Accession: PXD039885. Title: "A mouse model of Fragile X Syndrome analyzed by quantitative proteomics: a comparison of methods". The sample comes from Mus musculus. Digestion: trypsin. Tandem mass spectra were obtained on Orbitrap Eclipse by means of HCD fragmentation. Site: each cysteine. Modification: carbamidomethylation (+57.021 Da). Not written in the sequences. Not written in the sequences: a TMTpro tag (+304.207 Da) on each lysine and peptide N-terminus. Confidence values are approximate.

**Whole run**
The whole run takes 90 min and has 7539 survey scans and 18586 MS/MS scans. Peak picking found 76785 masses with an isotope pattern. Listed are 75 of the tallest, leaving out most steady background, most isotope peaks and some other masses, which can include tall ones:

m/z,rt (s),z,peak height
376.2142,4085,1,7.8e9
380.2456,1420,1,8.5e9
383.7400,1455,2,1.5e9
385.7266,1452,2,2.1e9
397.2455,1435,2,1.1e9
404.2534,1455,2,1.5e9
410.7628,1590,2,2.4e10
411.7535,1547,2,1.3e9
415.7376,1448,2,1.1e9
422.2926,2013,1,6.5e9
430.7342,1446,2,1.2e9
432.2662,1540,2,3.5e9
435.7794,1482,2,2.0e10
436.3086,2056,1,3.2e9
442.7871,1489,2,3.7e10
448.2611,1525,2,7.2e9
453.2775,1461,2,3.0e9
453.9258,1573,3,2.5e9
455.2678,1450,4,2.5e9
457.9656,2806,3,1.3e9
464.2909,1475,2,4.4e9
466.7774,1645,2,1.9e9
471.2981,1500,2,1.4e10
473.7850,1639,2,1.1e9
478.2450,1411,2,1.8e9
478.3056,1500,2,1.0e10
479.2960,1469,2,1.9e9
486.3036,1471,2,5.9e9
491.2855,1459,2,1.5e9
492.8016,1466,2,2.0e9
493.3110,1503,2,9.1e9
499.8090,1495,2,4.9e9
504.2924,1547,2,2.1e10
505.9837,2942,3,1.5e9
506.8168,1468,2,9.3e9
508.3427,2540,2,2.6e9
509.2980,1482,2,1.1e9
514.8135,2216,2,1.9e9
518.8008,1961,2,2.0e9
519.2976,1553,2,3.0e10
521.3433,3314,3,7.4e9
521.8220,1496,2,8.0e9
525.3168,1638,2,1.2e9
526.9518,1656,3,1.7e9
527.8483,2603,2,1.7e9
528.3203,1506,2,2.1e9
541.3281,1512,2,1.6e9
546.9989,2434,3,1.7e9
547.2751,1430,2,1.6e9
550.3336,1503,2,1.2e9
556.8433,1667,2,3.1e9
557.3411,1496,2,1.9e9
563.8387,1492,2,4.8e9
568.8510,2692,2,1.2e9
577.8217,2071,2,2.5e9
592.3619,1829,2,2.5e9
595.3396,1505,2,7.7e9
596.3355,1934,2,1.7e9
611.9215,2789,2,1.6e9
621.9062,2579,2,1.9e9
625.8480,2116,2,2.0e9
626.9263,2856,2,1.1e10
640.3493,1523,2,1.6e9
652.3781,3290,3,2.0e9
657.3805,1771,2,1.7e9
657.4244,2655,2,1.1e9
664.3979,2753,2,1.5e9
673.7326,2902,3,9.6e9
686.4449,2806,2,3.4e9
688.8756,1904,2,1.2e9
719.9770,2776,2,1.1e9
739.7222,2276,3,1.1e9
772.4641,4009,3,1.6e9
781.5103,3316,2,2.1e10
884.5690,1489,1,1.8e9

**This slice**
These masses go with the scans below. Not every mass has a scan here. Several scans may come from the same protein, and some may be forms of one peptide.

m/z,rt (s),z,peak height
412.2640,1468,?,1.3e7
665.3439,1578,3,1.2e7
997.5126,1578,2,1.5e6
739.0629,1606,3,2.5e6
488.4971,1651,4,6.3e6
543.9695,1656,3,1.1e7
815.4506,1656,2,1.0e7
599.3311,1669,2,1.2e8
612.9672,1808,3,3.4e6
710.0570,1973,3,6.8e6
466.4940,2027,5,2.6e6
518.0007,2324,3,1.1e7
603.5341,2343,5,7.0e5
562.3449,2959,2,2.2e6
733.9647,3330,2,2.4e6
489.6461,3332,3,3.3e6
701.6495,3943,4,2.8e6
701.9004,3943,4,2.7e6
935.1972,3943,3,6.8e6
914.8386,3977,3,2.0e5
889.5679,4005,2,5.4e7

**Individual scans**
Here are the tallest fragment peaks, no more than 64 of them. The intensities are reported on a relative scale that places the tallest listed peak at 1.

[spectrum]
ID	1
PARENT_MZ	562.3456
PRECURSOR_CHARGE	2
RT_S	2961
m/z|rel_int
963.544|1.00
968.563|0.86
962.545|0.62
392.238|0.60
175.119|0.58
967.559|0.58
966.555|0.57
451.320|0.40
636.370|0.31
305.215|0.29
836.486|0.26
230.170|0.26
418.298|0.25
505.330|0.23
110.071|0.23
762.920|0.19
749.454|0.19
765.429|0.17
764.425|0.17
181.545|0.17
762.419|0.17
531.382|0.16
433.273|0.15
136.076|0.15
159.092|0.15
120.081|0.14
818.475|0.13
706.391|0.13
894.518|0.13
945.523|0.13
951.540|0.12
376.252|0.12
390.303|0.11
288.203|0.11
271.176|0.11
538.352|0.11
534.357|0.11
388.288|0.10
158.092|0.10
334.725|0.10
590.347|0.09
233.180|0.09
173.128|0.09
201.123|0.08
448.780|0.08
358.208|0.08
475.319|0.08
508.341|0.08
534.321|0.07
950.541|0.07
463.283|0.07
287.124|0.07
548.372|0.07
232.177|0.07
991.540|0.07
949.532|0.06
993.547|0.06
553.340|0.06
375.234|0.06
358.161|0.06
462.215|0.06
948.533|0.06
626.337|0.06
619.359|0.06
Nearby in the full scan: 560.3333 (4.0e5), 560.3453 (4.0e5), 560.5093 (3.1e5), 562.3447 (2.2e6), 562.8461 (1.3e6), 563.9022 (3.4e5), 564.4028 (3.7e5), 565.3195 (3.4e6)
Ranked matches: {"LSMLSIR": "80%", "LSMLSLR": "20%"}
Leucine and isoleucine cannot be told apart here.
Explained peaks (first sequence):
m/z 158.092: y1-17
m/z 175.119: y1
m/z 271.176: y2-17
m/z 288.203: y2
m/z 305.215: cleaved tag
m/z 358.208: y3-17
m/z 375.234: y3
m/z 390.303: a1
m/z 418.298: b1
m/z 505.330: b2
m/z 553.340: prec-18^2+
m/z 619.359: y5
m/z 636.370: b3
m/z 706.391: y6
m/z 749.454: b4
m/z 818.475: b5-18
m/z 836.486: b5

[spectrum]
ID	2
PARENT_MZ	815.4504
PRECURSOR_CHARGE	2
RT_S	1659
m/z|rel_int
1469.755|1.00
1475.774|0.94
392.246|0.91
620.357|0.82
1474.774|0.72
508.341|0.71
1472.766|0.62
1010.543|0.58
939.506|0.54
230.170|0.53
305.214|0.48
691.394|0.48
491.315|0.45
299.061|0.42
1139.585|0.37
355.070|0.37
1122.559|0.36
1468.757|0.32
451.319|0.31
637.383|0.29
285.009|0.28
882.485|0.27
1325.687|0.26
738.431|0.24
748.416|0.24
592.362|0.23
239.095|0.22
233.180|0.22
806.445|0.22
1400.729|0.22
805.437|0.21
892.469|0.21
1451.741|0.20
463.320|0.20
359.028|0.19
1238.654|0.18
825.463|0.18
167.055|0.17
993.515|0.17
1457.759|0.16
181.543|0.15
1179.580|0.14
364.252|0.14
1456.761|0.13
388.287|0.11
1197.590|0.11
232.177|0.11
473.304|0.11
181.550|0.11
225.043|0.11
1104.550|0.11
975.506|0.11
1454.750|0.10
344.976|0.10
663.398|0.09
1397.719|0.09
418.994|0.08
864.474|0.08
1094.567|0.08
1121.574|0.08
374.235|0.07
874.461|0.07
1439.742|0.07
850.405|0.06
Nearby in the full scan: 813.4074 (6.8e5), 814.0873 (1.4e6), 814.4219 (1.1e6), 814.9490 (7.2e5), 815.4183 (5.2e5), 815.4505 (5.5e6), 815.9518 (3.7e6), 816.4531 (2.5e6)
Ranked matches: {"SVEAGGSTEGK": "99%"}
Explained peaks:
m/z 305.214: cleaved tag
m/z 364.252: a1
m/z 392.246: b1
m/z 451.319: y1
m/z 463.320: a2
m/z 473.304: b2-18
m/z 491.315: b2
m/z 508.341: y2
m/z 592.362: a3
m/z 620.357: b3
m/z 637.383: y3
m/z 663.398: a4
m/z 691.394: b4
m/z 738.431: y4
m/z 748.416: b5
m/z 805.437: b6
m/z 806.445: prec-18^2+
m/z 825.463: y5
m/z 864.474: y6-18
m/z 874.461: b7-18
m/z 882.485: y6
m/z 892.469: b7
m/z 939.506: y7
m/z 975.506: b8-18
m/z 993.515: b8
m/z 1010.543: y8
m/z 1094.567: a9
m/z 1104.550: b9-18
m/z 1121.574: y9-18
m/z 1122.559: b9
m/z 1139.585: y9
m/z 1179.580: b10
m/z 1238.654: y10

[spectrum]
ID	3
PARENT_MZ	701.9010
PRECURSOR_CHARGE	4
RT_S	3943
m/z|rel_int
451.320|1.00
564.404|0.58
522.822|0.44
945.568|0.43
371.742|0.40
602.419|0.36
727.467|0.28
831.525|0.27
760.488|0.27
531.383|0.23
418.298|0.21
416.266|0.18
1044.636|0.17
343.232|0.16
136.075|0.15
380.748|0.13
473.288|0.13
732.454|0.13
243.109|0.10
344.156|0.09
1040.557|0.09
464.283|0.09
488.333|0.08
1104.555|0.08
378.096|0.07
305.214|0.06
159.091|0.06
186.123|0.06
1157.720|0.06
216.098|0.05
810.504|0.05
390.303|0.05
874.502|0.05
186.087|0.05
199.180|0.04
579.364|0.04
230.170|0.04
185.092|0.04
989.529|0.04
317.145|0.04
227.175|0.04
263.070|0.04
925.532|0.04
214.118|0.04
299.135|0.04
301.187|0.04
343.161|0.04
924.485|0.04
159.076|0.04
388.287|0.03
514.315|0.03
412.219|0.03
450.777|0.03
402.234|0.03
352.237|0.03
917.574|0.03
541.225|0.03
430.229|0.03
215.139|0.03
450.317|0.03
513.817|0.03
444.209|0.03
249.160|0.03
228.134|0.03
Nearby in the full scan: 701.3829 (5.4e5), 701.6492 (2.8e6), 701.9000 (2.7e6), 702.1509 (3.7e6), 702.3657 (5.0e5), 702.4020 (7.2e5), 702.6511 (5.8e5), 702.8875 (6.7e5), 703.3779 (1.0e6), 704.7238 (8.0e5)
Ranked matches: {"ILATGANVILTTGGIDDM[Oxidation]YLK picked at isotope +1": "99%"}
Explained peaks:
m/z 136.075: immonium Y
m/z 159.076: int(TG)
m/z 186.087: int(AN)
m/z 186.123: int(NV-28)
m/z 199.180: int(IL-28)
m/z 214.118: int(NV)
m/z 215.139: int(LT)
m/z 216.098: int(TGG)
m/z 227.175: int(IL)
m/z 228.134: int(GGI)
m/z 243.109: int(GAN)
m/z 263.070: int(DM[Oxidation])
m/z 305.214: cleaved tag
m/z 317.145: int(TTGG)
m/z 343.161: int(GGID)
m/z 344.156: int(TGAN)
m/z 378.096: int(DDM[Oxidation])
m/z 390.303: a1
m/z 418.298: b1
m/z 451.320: y1
m/z 531.383: b2
m/z 564.404: y2
m/z 602.419: b3
m/z 727.467: y3
m/z 760.488: b5
m/z 810.504: y4-64
m/z 831.525: b6
m/z 874.502: y4
m/z 917.574: a7
m/z 925.532: y5-64
m/z 945.568: b7
m/z 989.529: y5
m/z 1040.557: y6-64
m/z 1044.636: b8
m/z 1104.555: y6
m/z 1157.720: b9

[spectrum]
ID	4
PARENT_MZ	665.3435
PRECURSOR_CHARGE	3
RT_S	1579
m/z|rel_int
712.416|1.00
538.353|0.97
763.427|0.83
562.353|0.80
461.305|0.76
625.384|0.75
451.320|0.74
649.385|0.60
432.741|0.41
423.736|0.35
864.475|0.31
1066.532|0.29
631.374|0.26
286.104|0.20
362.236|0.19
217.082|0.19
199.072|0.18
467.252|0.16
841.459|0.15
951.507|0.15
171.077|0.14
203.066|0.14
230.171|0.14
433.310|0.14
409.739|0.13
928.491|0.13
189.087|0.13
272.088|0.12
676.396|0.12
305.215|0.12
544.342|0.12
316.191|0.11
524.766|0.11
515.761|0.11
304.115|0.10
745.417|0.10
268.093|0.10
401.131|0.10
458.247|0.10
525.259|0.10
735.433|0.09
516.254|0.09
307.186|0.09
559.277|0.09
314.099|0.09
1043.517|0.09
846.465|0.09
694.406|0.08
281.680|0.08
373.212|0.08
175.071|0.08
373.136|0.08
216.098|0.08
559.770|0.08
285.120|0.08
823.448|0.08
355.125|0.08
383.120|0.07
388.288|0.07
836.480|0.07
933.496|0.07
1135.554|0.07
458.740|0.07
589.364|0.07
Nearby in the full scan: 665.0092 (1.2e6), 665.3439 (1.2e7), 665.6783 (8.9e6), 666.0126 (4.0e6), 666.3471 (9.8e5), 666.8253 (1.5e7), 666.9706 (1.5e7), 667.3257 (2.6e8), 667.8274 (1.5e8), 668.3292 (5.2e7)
Ranked matches: {"GVTSNTSDSESSSK": "99%"}
Explained peaks:
m/z 171.077: int(TS-18)
m/z 175.071: int(SS)
m/z 189.087: int(TS)
m/z 199.072: int(SE-18)
m/z 203.066: int(SD)
m/z 216.098: int(NT)
m/z 217.082: int(SE)
m/z 286.104: int(TSD-18)
m/z 304.115: int(TSD)
m/z 305.215: cleaved tag
m/z 362.236: b1
m/z 433.310: a2
m/z 451.320: y1
m/z 461.305: b2
m/z 538.353: y2
m/z 544.342: b3-18
m/z 562.353: b3
m/z 625.384: y3
m/z 631.374: b4-18
m/z 649.385: b4
m/z 694.406: y4-18
m/z 712.416: y4
m/z 735.433: a5
m/z 745.417: b5-18
m/z 763.427: b5
m/z 823.448: y5-18
m/z 836.480: a6
m/z 841.459: y5
m/z 846.465: b6-18
m/z 864.475: b6
m/z 928.491: y6
m/z 933.496: b7-18
m/z 951.507: b7
m/z 1043.517: y7
m/z 1066.532: b8
m/z 1135.554: b9-18

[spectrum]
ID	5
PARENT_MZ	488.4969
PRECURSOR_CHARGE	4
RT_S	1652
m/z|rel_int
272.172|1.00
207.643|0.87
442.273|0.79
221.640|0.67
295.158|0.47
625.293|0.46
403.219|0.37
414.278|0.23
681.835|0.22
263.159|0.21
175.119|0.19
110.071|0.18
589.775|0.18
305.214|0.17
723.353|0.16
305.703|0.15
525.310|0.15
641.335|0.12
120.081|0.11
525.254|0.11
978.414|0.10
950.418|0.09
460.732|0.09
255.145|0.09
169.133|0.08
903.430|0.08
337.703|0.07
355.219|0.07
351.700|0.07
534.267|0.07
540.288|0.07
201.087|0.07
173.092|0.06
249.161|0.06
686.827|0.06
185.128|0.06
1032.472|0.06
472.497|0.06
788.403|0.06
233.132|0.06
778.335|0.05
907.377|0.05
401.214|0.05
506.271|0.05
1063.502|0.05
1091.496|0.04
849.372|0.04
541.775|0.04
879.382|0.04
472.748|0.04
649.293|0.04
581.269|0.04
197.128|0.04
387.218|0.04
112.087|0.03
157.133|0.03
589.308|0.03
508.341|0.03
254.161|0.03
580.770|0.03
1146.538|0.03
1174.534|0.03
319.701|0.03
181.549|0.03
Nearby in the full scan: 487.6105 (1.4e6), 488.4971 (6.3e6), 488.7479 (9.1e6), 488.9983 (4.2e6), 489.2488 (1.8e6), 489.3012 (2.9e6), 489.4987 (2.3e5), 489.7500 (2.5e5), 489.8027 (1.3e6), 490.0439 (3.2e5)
Ranked matches: {"HM[Oxidation]LAEEDFTREPR": "99%"}
Explained peaks:
m/z 110.071: immonium H
m/z 112.087: immonium R-17
m/z 120.081: immonium F
m/z 157.133: int(LA-28)
m/z 173.092: int(AE-28)
m/z 175.119: y1
m/z 185.128: int(LA)
m/z 201.087: int(AE)
m/z 221.640: b1^2+
m/z 254.161: y2-18
m/z 255.145: y2-17
m/z 272.172: y2
m/z 295.158: b2^2+
m/z 305.214: cleaved tag
m/z 351.700: b3^2+
m/z 387.218: b4^2+
m/z 401.214: y3
m/z 403.219: y6^2+
m/z 414.278: a1
m/z 442.273: b1
m/z 460.732: y7^2+
m/z 472.497: prec-64^4+
m/z 472.748: prec-64^4+ 13C
m/z 525.254: y8^2+
m/z 525.310: b2-64
m/z 534.267: int(FTRE)
m/z 540.288: y4-17
m/z 580.770: y9-18^2+
m/z 581.269: y9-18^2+ 13C
m/z 589.308: b2
m/z 589.775: y9^2+
m/z 625.293: y10^2+
m/z 641.335: y5-17
m/z 681.835: y11^2+
m/z 788.403: y6-17
m/z 903.430: y7-17
m/z 1032.472: y8-17
m/z 1146.538: b7

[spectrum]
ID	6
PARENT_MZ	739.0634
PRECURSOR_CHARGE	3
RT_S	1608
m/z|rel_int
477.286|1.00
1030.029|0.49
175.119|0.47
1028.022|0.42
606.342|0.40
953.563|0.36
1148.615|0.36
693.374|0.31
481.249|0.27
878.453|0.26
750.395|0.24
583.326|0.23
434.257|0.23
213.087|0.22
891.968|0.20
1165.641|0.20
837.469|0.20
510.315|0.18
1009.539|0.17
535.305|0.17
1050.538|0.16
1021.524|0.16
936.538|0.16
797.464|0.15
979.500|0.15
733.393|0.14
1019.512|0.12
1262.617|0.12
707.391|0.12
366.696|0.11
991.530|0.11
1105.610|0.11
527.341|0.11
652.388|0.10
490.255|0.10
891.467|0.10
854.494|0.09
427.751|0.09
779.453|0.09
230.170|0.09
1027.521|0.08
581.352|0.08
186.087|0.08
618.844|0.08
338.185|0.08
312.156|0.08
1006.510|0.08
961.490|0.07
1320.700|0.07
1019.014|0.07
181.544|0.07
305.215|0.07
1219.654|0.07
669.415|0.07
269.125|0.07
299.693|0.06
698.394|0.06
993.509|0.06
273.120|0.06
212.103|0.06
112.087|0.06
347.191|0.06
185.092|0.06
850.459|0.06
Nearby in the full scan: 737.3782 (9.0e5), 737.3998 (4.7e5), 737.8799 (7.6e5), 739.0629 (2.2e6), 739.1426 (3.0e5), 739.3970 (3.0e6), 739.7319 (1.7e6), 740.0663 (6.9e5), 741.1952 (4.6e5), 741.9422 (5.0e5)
Ranked matches: {"ETASGQTAPDVGQAAPVRR": "99%"}
Explained peaks:
m/z 112.087: immonium R-17
m/z 175.119: y1
m/z 185.092: int(PD-28)
m/z 186.087: int(GQ)
m/z 213.087: int(PD)
m/z 273.120: int(SGQ)
m/z 299.693: y5^2+
m/z 305.215: cleaved tag
m/z 312.156: int(PDV)
m/z 427.751: y8^2+
m/z 434.257: b1
m/z 477.286: y9^2+
m/z 510.315: y4-17
m/z 527.341: y4
m/z 535.305: b2
m/z 581.352: y5-17
m/z 583.326: y11^2+
m/z 606.342: b3
m/z 618.844: y12^2+
m/z 652.388: y6-17
m/z 669.415: y6
m/z 693.374: b4
m/z 733.393: y14^2+
m/z 750.395: b5
m/z 837.469: y8-17
m/z 850.459: a6
m/z 854.494: y8
m/z 878.453: b6
m/z 891.467: y18^2+
m/z 891.968: y18^2+ 13C
m/z 936.538: y9-17
m/z 953.563: y9
m/z 961.490: b7-18
m/z 979.500: b7
m/z 1050.538: b8
m/z 1148.615: y11-17
m/z 1165.641: y11
m/z 1219.654: y12-17
m/z 1262.617: b10
m/z 1320.700: y13-17

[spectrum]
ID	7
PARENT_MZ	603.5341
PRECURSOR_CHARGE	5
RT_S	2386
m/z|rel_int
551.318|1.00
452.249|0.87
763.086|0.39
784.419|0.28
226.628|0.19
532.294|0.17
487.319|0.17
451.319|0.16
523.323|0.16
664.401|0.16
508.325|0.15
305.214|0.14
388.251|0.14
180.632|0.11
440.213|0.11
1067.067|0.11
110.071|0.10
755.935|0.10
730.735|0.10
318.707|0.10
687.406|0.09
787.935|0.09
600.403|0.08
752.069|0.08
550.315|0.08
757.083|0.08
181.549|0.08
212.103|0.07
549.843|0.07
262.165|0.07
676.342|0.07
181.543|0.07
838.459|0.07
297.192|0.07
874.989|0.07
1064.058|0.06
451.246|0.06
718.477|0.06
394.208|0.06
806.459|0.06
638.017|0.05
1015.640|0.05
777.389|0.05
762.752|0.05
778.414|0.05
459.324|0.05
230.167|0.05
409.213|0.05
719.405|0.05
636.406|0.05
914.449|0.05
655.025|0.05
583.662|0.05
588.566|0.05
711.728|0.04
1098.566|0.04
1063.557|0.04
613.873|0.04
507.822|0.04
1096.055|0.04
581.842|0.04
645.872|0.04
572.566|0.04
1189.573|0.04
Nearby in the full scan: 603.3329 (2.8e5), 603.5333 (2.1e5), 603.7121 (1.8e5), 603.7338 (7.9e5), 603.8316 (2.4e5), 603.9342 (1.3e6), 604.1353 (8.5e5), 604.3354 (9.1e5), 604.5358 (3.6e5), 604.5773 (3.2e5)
Ranked matches: no reliable match

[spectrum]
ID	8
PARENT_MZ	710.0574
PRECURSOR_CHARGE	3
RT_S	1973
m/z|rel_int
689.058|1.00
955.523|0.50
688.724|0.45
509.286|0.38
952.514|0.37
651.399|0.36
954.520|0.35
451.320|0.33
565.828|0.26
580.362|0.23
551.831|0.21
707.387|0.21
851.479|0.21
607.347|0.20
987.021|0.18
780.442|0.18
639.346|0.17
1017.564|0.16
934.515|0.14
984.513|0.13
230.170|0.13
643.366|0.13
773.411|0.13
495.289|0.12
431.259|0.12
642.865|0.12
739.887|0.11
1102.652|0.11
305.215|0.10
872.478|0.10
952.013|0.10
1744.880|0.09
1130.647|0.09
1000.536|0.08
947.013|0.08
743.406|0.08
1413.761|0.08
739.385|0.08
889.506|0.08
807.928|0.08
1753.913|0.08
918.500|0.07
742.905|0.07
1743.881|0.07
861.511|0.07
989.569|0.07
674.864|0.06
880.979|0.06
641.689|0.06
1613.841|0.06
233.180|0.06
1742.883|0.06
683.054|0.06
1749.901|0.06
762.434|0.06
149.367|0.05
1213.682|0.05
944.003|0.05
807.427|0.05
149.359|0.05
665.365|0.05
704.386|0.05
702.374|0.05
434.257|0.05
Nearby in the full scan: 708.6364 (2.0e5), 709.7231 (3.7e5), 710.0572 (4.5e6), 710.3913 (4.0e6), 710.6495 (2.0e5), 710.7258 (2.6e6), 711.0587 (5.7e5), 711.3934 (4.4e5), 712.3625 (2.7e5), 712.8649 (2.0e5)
Ranked matches: {"EREAVQLM[Oxidation]AEAEK": "99%"}
Explained peaks:
m/z 305.215: cleaved tag
m/z 434.257: b1
m/z 451.320: y1
m/z 509.286: b6^2+
m/z 565.828: b7^2+
m/z 580.362: y2
m/z 639.346: b8^2+
m/z 651.399: y3
m/z 674.864: b9^2+
m/z 688.724: prec-64^3+
m/z 689.058: prec-64^3+ 13C
m/z 702.374: b3-17
m/z 704.386: prec-17^3+
m/z 739.385: b10^2+
m/z 739.887: b10^2+ 13C
m/z 762.434: y4-18
m/z 773.411: b4-17
m/z 780.442: y4
m/z 851.479: y5
m/z 861.511: a5
m/z 872.478: b5-17
m/z 889.506: b5
m/z 934.515: y6-64
m/z 989.569: a6
m/z 1000.536: b6-17
m/z 1017.564: b6
m/z 1102.652: a7
m/z 1130.647: b7
m/z 1213.682: b8-64
m/z 1413.761: b10-64
m/z 1613.841: b12-64

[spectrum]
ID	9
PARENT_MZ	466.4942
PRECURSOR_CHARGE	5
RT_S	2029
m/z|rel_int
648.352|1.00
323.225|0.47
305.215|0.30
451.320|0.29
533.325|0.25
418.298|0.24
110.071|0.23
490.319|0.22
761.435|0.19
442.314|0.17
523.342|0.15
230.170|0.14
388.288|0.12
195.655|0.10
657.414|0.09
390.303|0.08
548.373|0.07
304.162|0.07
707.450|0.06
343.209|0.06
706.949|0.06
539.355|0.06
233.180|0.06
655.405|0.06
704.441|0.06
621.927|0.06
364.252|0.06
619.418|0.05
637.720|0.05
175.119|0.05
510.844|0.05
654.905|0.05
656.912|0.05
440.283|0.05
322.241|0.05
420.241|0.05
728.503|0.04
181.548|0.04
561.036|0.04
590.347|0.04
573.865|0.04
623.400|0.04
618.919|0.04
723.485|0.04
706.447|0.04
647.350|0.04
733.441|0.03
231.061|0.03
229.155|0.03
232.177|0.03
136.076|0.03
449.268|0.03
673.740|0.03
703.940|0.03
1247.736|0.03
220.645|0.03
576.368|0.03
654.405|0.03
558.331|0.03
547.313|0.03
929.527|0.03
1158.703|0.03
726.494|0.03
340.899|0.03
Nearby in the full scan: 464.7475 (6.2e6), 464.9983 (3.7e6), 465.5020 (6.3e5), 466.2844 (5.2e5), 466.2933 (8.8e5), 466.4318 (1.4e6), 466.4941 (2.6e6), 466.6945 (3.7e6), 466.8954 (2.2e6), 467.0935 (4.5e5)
Ranked matches: not identified

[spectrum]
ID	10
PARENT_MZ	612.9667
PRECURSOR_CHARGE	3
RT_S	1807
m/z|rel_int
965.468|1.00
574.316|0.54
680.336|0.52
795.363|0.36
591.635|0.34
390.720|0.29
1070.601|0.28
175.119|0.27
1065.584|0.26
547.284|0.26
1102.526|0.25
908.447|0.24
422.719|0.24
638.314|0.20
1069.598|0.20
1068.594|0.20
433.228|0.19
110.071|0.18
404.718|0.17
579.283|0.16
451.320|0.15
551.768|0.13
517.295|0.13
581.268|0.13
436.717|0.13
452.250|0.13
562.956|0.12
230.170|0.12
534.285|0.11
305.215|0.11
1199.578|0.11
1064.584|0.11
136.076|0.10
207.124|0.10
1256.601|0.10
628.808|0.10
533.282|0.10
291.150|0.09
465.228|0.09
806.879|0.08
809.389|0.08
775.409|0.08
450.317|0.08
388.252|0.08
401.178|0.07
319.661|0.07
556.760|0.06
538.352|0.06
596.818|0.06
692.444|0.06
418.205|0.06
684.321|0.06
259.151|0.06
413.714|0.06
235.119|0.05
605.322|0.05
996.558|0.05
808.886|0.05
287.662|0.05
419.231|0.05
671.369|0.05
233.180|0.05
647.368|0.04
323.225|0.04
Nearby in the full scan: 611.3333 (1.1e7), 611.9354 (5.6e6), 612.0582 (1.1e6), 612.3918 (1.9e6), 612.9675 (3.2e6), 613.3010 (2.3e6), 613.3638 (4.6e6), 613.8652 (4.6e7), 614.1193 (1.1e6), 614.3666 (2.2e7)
Ranked matches: {"M[Oxidation]EGPHGLDVYNER": "99%"}
Explained peaks:
m/z 110.071: immonium H
m/z 136.076: immonium Y
m/z 175.119: y1
m/z 207.124: int(PH-28)
m/z 235.119: int(PH)
m/z 305.215: cleaved tag
m/z 401.178: y3-17
m/z 418.205: y3
m/z 436.717: b5^2+
m/z 452.250: b1
m/z 465.228: b6^2+
m/z 517.295: b2-64
m/z 551.768: y9^2+
m/z 574.316: b3-64
m/z 579.283: b8^2+
m/z 581.268: y4
m/z 591.635: prec-64^3+
m/z 638.314: b3
m/z 671.369: b4-64
m/z 680.336: y5
m/z 684.321: y12-18^2+
m/z 795.363: y6
m/z 908.447: y7
m/z 965.468: y8
m/z 1102.526: y9
m/z 1199.578: y10
m/z 1256.601: y11

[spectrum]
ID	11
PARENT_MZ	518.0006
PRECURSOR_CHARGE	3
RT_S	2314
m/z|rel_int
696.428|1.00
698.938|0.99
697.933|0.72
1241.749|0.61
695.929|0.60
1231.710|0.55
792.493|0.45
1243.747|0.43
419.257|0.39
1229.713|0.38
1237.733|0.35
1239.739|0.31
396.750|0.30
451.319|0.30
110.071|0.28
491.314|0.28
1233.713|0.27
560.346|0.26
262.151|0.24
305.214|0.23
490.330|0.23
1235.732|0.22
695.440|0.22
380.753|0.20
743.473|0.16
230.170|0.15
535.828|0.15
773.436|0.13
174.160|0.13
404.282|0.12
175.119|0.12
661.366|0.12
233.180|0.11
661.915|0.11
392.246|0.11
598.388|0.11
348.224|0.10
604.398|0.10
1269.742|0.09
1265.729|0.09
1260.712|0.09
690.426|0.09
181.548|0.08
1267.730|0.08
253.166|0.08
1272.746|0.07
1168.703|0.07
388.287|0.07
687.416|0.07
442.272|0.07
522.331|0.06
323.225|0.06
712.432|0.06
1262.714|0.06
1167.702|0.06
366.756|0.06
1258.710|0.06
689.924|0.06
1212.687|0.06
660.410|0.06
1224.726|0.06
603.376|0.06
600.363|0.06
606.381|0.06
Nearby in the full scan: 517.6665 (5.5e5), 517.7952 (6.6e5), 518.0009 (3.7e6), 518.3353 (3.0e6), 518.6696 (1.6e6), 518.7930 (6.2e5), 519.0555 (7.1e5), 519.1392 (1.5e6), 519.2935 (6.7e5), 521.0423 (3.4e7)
Ranked matches: {"SVIRPPFK": "99%"}
Explained peaks:
m/z 305.214: cleaved tag
m/z 348.224: y3^2+
m/z 380.753: b4^2+
m/z 392.246: b1
m/z 396.750: y4^2+
m/z 451.319: y1
m/z 491.314: b2
m/z 598.388: y2
m/z 604.398: b3
m/z 695.440: y3
m/z 743.473: b4-17
m/z 792.493: y4

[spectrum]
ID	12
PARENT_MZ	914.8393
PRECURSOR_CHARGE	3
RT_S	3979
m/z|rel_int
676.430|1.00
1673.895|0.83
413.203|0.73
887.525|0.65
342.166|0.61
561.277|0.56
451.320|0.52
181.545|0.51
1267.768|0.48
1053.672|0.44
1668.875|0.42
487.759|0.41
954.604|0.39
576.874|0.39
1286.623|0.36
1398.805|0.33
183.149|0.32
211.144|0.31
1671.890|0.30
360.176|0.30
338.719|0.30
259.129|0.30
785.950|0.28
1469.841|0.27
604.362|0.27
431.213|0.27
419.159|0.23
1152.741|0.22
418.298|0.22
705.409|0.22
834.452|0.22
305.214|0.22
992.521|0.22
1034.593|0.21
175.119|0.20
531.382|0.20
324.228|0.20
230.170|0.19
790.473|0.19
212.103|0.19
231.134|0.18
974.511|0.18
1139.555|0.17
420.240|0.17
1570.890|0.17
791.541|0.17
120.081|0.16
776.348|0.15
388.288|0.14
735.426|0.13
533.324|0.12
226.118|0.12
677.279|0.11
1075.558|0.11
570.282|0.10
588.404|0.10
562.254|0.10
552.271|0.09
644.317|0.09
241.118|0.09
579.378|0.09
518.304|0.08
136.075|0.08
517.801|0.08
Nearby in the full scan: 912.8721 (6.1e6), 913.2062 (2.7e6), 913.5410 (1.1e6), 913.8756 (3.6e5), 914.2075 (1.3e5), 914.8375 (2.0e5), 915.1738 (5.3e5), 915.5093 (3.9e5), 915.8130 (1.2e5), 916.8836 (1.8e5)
Ranked matches: {"DLATEGTM[Oxidation]FPLLVFPNPQK": "99%"}
Explained peaks:
m/z 120.081: immonium F
m/z 305.214: cleaved tag
m/z 324.228: int(PLL)
m/z 338.719: y3^2+
m/z 420.240: b1
m/z 451.320: y1
m/z 517.801: y6^2+
m/z 518.304: y6^2+ 13C
m/z 533.324: b2
m/z 579.378: y2
m/z 604.362: b3
m/z 676.430: y3
m/z 705.409: b4
m/z 790.473: y4
m/z 834.452: b5
m/z 887.525: y5
m/z 974.511: b7-18
m/z 992.521: b7
m/z 1034.593: y6
m/z 1075.558: b8-64
m/z 1139.555: b8
m/z 1286.623: b9

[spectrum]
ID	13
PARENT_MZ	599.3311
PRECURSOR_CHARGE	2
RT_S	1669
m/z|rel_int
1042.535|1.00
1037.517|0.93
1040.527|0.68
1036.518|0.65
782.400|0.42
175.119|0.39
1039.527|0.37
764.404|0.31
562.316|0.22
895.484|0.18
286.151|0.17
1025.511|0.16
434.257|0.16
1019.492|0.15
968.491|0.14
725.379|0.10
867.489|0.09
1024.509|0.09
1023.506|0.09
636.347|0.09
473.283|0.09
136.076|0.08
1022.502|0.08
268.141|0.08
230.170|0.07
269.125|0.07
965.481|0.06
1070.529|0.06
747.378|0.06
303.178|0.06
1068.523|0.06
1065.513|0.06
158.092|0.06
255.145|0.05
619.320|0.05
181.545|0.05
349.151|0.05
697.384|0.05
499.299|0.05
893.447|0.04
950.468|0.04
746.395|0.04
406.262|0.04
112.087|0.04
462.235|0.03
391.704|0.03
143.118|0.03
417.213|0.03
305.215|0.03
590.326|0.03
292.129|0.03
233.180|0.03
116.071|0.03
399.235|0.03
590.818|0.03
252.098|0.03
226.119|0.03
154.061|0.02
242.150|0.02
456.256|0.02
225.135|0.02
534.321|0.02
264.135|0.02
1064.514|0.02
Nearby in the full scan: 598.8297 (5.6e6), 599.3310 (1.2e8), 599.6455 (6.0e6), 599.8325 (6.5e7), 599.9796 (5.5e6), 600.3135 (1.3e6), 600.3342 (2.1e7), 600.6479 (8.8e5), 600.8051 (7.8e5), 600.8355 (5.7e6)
Ranked matches: {"EQYGIQR": "99%"}
Explained peaks:
m/z 112.087: immonium R-17
m/z 136.076: immonium Y
m/z 158.092: y1-17
m/z 175.119: y1
m/z 286.151: y2-17
m/z 303.178: y2
m/z 305.215: cleaved tag
m/z 349.151: int(QYG)
m/z 399.235: y3-17
m/z 406.262: a1
m/z 434.257: b1
m/z 456.256: y4-17
m/z 462.235: int(QYGI)
m/z 473.283: y4
m/z 534.321: a2
m/z 562.316: b2
m/z 590.326: prec-18^2+
m/z 590.818: prec-17^2+
m/z 619.320: y5-17
m/z 636.347: y5
m/z 697.384: a3
m/z 725.379: b3
m/z 747.378: y6-17
m/z 764.404: y6
m/z 782.400: b4
m/z 867.489: a5
m/z 895.484: b5

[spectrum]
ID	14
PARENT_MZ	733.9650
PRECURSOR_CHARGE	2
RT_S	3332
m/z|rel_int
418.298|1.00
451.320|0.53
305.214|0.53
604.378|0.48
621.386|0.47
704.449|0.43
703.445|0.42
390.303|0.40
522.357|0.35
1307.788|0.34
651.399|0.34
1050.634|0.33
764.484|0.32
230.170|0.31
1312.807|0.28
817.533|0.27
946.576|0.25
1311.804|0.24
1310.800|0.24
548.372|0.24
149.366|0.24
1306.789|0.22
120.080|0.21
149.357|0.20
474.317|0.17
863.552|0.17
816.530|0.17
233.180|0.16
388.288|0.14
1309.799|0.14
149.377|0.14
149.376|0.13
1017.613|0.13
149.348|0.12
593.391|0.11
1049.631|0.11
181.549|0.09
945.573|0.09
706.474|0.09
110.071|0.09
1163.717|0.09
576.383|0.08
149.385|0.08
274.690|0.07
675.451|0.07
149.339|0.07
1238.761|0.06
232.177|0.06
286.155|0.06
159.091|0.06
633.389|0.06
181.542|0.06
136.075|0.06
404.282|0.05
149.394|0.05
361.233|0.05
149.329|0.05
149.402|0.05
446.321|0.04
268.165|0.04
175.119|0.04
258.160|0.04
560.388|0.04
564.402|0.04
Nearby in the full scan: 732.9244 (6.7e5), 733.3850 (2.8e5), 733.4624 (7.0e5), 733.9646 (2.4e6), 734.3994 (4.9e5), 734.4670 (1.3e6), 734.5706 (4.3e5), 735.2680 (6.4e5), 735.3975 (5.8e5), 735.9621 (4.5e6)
Ranked matches: {"LWVIEAK": "99%"}
Explained peaks:
m/z 159.091: immonium W
m/z 305.214: cleaved tag
m/z 390.303: a1
m/z 418.298: b1
m/z 451.320: y1
m/z 522.357: y2
m/z 576.383: a2
m/z 604.378: b2
m/z 633.389: y3-18
m/z 651.399: y3
m/z 675.451: a3
m/z 703.445: b3
m/z 764.484: y4
m/z 816.530: b4
m/z 863.552: y5
m/z 945.573: b5
m/z 1049.631: y6

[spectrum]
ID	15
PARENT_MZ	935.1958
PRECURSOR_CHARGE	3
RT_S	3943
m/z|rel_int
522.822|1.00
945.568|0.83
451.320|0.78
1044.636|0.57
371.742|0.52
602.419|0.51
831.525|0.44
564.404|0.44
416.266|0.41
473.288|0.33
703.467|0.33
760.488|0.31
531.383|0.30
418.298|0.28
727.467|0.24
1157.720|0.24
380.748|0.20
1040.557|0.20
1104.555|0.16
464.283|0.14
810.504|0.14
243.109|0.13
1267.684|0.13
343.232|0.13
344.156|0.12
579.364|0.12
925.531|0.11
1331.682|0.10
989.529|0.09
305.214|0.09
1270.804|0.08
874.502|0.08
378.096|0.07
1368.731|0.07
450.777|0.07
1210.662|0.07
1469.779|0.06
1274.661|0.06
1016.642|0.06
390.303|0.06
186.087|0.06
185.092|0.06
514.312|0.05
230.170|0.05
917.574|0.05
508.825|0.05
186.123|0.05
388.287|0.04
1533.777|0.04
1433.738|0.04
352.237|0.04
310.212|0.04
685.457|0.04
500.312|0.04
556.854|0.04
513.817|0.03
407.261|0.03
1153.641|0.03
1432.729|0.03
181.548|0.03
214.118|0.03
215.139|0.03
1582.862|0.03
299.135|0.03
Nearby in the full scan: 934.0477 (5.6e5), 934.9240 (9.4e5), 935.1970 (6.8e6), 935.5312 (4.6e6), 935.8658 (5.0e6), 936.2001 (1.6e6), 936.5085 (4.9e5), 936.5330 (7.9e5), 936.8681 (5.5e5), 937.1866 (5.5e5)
Ranked matches: {"ILATGANVILTTGGIDDM[Oxidation]YLK": "99%"}
Explained peaks:
m/z 186.087: int(AN)
m/z 186.123: int(NV-28)
m/z 214.118: int(NV)
m/z 215.139: int(LT)
m/z 243.109: int(GAN)
m/z 305.214: cleaved tag
m/z 344.156: int(TGAN)
m/z 378.096: int(DDM[Oxidation])
m/z 390.303: a1
m/z 418.298: b1
m/z 451.320: y1
m/z 531.383: b2
m/z 564.404: y2
m/z 602.419: b3
m/z 685.457: b4-18
m/z 703.467: b4
m/z 727.467: y3
m/z 760.488: b5
m/z 810.504: y4-64
m/z 831.525: b6
m/z 874.502: y4
m/z 917.574: a7
m/z 925.531: y5-64
m/z 945.568: b7
m/z 989.529: y5
m/z 1016.642: a8
m/z 1040.557: y6-64
m/z 1044.636: b8
m/z 1104.555: y6
m/z 1153.641: y7-64
m/z 1157.720: b9
m/z 1210.662: y8-64
m/z 1267.684: y9-64
m/z 1270.804: b10
m/z 1274.661: y8
m/z 1331.682: y9
m/z 1368.731: y10-64
m/z 1432.729: y10
m/z 1433.738: y10 13C
m/z 1469.779: y11-64
m/z 1533.777: y11
m/z 1582.862: y12-64

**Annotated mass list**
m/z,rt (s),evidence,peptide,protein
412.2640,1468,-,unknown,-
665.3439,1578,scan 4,GVTSNTSDSESSSK,Dlg3
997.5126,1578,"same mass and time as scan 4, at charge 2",GVTSNTSDSESSSK,Dlg3
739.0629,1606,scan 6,ETASGQTAPDVGQAAPVRR,Mtus2
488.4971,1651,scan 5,HM[Oxidation]LAEEDFTREPR,Dlg3
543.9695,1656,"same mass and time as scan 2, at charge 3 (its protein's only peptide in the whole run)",SVEAGGSTEGK,Slc23a2 (rests on one peptide)
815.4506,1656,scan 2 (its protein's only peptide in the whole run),SVEAGGSTEGK,Slc23a2 (rests on one peptide)
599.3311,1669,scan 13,EQYGIQR,Grm1 (or a close relative)
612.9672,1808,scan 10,M[Oxidation]EGPHGLDVYNER,Mtus2
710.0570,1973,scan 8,EREAVQLM[Oxidation]AEAEK,Napb
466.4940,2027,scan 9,unknown,-
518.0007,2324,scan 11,SVIRPPFK,Dctn5
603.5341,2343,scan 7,unknown,-
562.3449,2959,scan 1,LSMLSIR (I or L uncertain),Shoc2
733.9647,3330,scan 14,LWVIEAK,Dab2ip
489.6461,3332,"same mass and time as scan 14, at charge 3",LWVIEAK,Dab2ip
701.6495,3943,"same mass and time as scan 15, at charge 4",ILATGANVILTTGGIDDM[Oxidation]YLK,Tcp1
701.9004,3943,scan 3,ILATGANVILTTGGIDDM[Oxidation]YLK picked at isotope +1,Tcp1
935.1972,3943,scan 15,ILATGANVILTTGGIDDM[Oxidation]YLK,Tcp1
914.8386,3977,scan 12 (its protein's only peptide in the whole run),DLATEGTM[Oxidation]FPLLVFPNPQK,Vps13d (rests on one peptide)
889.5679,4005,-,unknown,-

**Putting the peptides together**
- Scans 4 and 5: 2 peptides of Disks large homolog 3 (Dlg3, P70175). These scans cover residues 391-403 and 626-639 of its 849 residues.
- Scans 6 and 10: 2 peptides of Microtubule-associated tumor suppressor candidate 2 homolog (Mtus2, Q3UHD3). These scans cover residues 254-266 and 412-430 of its 1353 residues.